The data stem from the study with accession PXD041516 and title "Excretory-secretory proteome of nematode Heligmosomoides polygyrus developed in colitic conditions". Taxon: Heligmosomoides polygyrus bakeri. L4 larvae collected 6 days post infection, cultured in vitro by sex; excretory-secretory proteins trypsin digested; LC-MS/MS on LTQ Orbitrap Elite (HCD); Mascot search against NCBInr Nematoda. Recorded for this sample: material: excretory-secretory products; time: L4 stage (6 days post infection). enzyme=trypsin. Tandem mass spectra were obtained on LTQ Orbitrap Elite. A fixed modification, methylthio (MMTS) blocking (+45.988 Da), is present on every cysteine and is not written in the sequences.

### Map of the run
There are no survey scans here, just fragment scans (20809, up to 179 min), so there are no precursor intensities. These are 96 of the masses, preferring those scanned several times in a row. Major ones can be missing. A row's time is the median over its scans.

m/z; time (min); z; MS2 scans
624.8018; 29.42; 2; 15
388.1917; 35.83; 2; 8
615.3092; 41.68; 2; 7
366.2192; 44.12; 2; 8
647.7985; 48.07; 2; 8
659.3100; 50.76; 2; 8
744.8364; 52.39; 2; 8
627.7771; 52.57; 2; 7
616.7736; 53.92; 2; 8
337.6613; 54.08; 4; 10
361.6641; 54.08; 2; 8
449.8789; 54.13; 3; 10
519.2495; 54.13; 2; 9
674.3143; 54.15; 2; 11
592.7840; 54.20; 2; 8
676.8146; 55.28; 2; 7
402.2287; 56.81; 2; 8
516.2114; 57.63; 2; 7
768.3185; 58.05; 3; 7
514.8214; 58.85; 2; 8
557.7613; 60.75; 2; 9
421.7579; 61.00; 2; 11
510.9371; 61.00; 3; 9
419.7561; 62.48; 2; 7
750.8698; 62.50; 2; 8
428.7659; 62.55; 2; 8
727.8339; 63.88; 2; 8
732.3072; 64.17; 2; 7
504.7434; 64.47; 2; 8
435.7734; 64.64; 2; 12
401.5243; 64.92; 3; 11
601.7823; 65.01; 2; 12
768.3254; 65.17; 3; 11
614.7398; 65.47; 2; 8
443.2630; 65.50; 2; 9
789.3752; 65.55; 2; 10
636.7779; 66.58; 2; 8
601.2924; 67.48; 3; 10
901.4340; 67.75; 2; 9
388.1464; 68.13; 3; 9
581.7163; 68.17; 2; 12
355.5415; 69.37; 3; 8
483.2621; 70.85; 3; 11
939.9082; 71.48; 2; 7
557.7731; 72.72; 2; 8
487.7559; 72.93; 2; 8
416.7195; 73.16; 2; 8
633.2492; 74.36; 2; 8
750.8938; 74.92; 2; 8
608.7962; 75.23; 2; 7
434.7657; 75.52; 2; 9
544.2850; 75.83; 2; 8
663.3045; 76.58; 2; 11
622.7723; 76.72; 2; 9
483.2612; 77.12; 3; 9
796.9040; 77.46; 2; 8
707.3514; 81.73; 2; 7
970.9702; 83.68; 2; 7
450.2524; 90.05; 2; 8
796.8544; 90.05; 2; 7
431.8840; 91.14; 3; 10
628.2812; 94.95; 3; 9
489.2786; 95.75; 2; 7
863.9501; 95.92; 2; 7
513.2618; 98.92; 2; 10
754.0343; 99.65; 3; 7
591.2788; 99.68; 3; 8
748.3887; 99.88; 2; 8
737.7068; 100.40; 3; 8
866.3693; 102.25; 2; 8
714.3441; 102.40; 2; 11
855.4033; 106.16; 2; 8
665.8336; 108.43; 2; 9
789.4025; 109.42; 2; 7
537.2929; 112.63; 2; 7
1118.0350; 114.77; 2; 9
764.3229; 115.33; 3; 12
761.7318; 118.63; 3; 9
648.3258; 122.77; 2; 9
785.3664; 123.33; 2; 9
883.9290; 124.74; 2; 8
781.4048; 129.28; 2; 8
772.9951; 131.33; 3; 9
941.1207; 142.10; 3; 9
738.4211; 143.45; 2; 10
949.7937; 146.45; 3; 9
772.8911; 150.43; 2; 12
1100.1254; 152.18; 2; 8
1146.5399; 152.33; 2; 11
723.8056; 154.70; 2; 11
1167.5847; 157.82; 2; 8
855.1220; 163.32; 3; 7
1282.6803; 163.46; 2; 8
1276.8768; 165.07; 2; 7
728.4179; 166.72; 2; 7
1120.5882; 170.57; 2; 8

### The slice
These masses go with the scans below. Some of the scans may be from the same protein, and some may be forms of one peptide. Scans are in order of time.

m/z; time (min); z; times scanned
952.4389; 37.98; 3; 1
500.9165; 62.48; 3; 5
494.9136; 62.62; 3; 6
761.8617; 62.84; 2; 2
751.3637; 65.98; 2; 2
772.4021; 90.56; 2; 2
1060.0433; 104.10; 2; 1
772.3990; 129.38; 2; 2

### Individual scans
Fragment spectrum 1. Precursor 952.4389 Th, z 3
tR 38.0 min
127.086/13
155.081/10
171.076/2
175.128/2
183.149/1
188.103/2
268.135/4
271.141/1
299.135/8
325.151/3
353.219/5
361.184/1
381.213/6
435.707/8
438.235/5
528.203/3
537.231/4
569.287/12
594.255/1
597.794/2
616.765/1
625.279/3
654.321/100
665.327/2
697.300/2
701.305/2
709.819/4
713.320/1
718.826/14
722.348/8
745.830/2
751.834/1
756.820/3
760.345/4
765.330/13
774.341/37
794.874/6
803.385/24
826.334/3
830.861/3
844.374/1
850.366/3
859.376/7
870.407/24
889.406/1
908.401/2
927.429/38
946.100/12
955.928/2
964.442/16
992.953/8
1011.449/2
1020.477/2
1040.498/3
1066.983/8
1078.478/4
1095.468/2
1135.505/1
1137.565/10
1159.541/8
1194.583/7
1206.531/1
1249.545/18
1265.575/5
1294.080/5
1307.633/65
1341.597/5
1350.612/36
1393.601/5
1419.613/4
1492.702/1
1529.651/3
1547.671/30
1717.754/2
Fragment matches: nothing assigned
What it could be: unidentified

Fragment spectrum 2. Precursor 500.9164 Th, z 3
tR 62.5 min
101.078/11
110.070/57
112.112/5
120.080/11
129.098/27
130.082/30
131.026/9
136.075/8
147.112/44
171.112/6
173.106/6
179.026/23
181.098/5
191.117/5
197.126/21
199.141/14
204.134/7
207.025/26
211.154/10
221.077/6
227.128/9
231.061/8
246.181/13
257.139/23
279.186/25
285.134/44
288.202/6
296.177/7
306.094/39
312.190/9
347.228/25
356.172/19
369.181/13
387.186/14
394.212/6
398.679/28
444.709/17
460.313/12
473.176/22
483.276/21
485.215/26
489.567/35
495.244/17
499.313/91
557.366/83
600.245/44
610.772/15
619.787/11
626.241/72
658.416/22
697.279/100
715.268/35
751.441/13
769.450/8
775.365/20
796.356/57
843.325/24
Fragment matches:
y1 147.112
y2 246.181
y3 347.228
y4 460.313
y5 557.366
y5^2+ 279.186
y6 658.416
b2 285.134
b3 356.172
b4 485.215
b5 600.245
b6 715.268
b7 843.325
y7-NH3 769.450
a2 257.139
prec-NH3^3+ 495.244
int. TPL 312.190
immonium H 110.070
immonium F 120.080
What it could be:
* HFAEDDQTPLTVK (0.99)
From: Inhibitor_I29 domain-containing protein (HPBE_LOCUS856, A0A183F3W3)

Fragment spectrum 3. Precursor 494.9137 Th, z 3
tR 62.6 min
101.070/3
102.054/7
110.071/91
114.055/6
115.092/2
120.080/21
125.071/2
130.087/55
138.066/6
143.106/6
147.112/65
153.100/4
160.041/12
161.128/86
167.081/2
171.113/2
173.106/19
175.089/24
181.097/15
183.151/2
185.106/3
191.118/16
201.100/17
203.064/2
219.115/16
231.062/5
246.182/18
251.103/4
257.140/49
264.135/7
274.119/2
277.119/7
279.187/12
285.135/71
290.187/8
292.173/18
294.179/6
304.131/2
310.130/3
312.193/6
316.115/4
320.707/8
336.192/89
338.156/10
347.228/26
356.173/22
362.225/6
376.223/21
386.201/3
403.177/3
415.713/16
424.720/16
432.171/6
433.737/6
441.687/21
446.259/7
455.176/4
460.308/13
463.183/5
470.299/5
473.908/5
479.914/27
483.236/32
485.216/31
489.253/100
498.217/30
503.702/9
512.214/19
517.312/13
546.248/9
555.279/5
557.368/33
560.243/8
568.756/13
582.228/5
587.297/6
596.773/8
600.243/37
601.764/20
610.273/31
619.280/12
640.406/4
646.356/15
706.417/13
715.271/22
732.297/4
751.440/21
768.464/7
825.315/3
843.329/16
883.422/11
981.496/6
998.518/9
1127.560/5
Relative to scan 2, the neutral mass is about 18.01 Da lighter. Shared peaks include scan 2's b5, b6, b7, y1, y2, y3, y5 and y5^2+. Shifted by that mass: scan 2's y6 to 640.406.
Fragment matches:
y1 147.112
y2 246.182
y3 347.228
y5 557.368
y5^2+ 279.187
y6 640.406
y6^2+ 320.707
y7 768.464
y9 998.518
y10 1127.560
b2 285.135
b3 356.173
b4 485.216
b5 600.243
b6 715.271
b7 843.329
b9^2+ 512.214
b10^2+ 568.756
b11^2+ 619.280
y1-NH3 130.087
y6-NH3^2+ 312.193
y7-NH3 751.440
y7-NH3^2+ 376.223
y8-NH3^2+ 433.737
y9-NH3 981.496
y10-H2O^2+ 555.279
b5-H2O 582.228
b7-H2O 825.315
b8-NH3^2+ 455.176
b9-NH3^2+ 503.702
b10-NH3^2+ 560.243
b11-H2O^2+ 610.273
a2 257.140
int. T[-18.0106]P 181.097
int. FA-CO 191.118
int. FA 219.115
int. DD 231.062
int. AED 316.115
int. FAED 463.183
immonium Q 101.070
immonium E 102.054
immonium H 110.071
immonium F 120.080
What it could be:
* HFAEDDQT[-18.0106]PLTVK (0.90)
From: Inhibitor_I29 domain-containing protein (HPBE_LOCUS856, A0A183F3W3)

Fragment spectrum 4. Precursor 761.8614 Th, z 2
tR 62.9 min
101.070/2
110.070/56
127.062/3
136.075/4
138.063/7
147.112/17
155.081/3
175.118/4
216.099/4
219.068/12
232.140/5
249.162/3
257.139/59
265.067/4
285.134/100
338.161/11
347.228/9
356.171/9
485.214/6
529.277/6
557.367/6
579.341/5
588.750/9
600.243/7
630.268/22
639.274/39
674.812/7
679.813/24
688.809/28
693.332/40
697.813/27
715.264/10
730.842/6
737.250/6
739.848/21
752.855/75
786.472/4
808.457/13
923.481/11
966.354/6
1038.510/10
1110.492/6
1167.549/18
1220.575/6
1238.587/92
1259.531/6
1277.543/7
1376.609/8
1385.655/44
Compared with scan 2, this peptide measures about 21.98 Da heavier. Recurring here: scan 2's b2, b3, b4, b5, y1, y3 and y5. Moved by the same mass: scan 2's b6 to 737.250.
Fragment matches:
y1 147.112
y3 347.228
y5 557.367
y7 786.472
y8 923.481
y9 1038.510
y10 1167.549
y11 1238.587
y12 1385.655
y12^2+ 693.332
b2 285.134
b3 356.171
b4 485.214
b5 600.243
b6 737.250
b8 966.354
b10^2+ 588.750
b11 1277.543
b11^2+ 639.274
b12 1376.609
b12^2+ 688.809
y11-H2O 1220.575
b3-H2O 338.161
b11-H2O 1259.531
b11-H2O^2+ 630.268
a2 257.139
prec-H2O^2+ 752.855
immonium Q 101.070
immonium H 110.070
What it could be:
* HFAEDDQTPLTVK plus a sodium ion in place of a proton (+21.982 Da), site not determined (0.90)
From: Inhibitor_I29 domain-containing protein (HPBE_LOCUS856, A0A183F3W3)

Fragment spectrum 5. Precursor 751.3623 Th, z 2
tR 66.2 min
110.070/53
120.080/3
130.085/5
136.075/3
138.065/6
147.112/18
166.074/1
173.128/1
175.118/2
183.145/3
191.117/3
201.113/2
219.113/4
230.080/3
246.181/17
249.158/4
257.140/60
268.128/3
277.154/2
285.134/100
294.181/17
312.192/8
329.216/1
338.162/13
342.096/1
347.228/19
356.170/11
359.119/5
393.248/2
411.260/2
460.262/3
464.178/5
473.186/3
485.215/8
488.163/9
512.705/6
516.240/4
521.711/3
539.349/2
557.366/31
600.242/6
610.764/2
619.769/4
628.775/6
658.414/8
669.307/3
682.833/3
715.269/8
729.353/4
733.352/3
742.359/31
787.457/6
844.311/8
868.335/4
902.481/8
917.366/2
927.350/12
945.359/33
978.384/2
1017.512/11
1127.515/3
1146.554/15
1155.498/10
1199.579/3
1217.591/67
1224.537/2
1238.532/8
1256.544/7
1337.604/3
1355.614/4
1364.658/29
Against scan 2, the neutral mass is about 0.98 Da heavier. Recurring here: that scan's b4, b5, b6, y1, y2, y3, y5 and y6. Shifted by that mass: that scan's b7 to 844.311.
Fragment matches:
y1 147.112
y2 246.181
y3 347.228
y5 557.366
y6 658.414
y7 787.457
y8 902.481
y9 1017.512
y10 1146.554
y11 1217.591
y12 1364.658
y12^2+ 682.833
b2 285.134
b3 356.170
b4 485.215
b5 600.242
b6 715.269
b7 844.311
b8 945.359
b8^2+ 473.186
b9^2+ 521.711
b10 1155.498
b11 1256.544
b11^2+ 628.775
b12 1355.614
y1-NH3 130.085
y3-H2O 329.216
y11-H2O 1199.579
b3-H2O 338.162
b8-H2O 927.350
b8-H2O^2+ 464.178
b9-H2O^2+ 512.705
b11-H2O 1238.532
b11-H2O^2+ 619.769
b12-H2O 1337.604
b12-H2O^2+ 669.307
a2 257.140
a8 917.366
prec-H2O^2+ 742.359
int. FA-CO 191.117
int. FA 219.113
int. TPL-H2O 294.181
int. TPL 312.192
int. PLTV 411.260
immonium H 110.070
immonium F 120.080
What it could be:
* HFAEDDQ[+0.9840]TPLTVK (0.99)
From: Inhibitor_I29 domain-containing protein (HPBE_LOCUS856, A0A183F3W3)

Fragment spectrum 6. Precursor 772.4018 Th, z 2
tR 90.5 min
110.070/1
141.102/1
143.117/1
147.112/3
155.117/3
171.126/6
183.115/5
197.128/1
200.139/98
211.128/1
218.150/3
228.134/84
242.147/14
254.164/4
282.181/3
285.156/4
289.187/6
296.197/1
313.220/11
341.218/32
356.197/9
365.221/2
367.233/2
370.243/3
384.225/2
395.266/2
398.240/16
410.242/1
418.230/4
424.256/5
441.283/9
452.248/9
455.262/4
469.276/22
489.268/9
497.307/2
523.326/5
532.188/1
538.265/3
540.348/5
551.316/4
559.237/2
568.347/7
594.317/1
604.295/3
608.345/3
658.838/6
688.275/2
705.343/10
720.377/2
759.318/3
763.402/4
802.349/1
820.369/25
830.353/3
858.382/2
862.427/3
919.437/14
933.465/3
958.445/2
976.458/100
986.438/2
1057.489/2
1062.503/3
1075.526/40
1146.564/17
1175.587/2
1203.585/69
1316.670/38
Fragment matches:
y1 147.112
y2 218.150
y3 289.187
y4 418.230
y5 489.268
y6 604.295
y7 705.343
y8 820.369
y9 919.437
y10 976.458
y11 1075.526
y11^2+ 538.265
y12 1146.564
y13 1203.585
y14 1316.670
y14^2+ 658.838
b2 228.134
b3 341.218
b4 398.240
b5 469.276
b6 568.347
y10-H2O 958.445
b5-NH3 452.248
b6-NH3 551.316
b7-NH3 608.345
a2 200.139
a3 313.220
a4 370.243
a5 441.283
a6 540.348
prec-H2O^2+ 763.402
int. LGA 242.147
int. GAVG 285.156
What it could be:
* NILGAVGVDTDAEAAK (0.99)
From: Large ribosomal subunit protein P2 (HPBE_LOCUS26709, A0A183GVJ1)

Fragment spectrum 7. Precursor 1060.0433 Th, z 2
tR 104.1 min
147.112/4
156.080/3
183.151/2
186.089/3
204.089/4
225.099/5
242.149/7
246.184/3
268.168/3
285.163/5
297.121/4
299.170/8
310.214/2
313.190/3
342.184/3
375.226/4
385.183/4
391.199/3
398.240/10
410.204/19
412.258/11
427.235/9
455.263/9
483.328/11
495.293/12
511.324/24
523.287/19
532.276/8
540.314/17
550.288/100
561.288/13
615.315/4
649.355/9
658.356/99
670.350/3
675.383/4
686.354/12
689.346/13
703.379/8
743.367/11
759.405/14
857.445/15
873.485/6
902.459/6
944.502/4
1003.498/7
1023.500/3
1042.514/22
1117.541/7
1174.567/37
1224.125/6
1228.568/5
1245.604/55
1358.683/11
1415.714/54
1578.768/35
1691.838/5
Fragment matches:
y1 147.112
y2 246.184
y3 375.226
y5 561.288
y6 689.346
y8 902.459
y9 1003.498
y10 1117.541
y11 1174.567
y12 1245.604
y13 1358.683
y14 1415.714
y15 1578.768
y16 1691.838
b3 242.149
b4 313.190
b5 427.235
b6 540.314
b7 703.379
b9 873.485
b10 944.502
y12-NH3 1228.568
b5-NH3 410.204
b6-NH3 523.287
b7-NH3 686.354
b8-NH3 743.367
a7 675.383
int. AN 186.089
int. LAN 299.170
int. NLY 391.199
int. LANL 412.258
What it could be:
* AGLANLYGIAGNTNVQGEEVK selected as M+1 (0.99)
From: fructose-bisphosphatase (HPBE_LOCUS16300, A0A3P8BJH0)

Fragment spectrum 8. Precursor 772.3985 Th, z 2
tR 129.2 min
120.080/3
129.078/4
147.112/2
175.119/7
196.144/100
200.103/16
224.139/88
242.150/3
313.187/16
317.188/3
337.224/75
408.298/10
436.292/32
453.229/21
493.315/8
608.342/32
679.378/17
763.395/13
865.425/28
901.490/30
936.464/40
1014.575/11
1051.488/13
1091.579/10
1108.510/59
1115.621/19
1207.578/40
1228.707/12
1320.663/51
Fragment matches: nothing assigned
What it could be: unidentified

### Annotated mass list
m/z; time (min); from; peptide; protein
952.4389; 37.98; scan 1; unknown; -
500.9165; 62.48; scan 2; HFAEDDQTPLTVK; Inhibitor_I29 domain-containing protein (A0A183F3W3)
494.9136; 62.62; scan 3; HFAEDDQT[-18.0106]PLTVK; Inhibitor_I29 domain-containing protein (A0A183F3W3)
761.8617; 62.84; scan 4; HFAEDDQTPLTVK and a sodium ion in place of a proton (+21.982 Da), position not fixed by the fragments; Inhibitor_I29 domain-containing protein (A0A183F3W3)
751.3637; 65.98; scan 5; HFAEDDQ[+0.9840]TPLTVK; Inhibitor_I29 domain-containing protein (A0A183F3W3)
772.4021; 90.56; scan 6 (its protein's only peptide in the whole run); NILGAVGVDTDAEAAK; Large ribosomal subunit protein P2 (A0A183GVJ1) (rests on one peptide)
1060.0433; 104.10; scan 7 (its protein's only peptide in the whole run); AGLANLYGIAGNTNVQGEEVK selected as M+1; fructose-bisphosphatase (A0A3P8BJH0) (rests on one peptide)
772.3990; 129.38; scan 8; unknown; -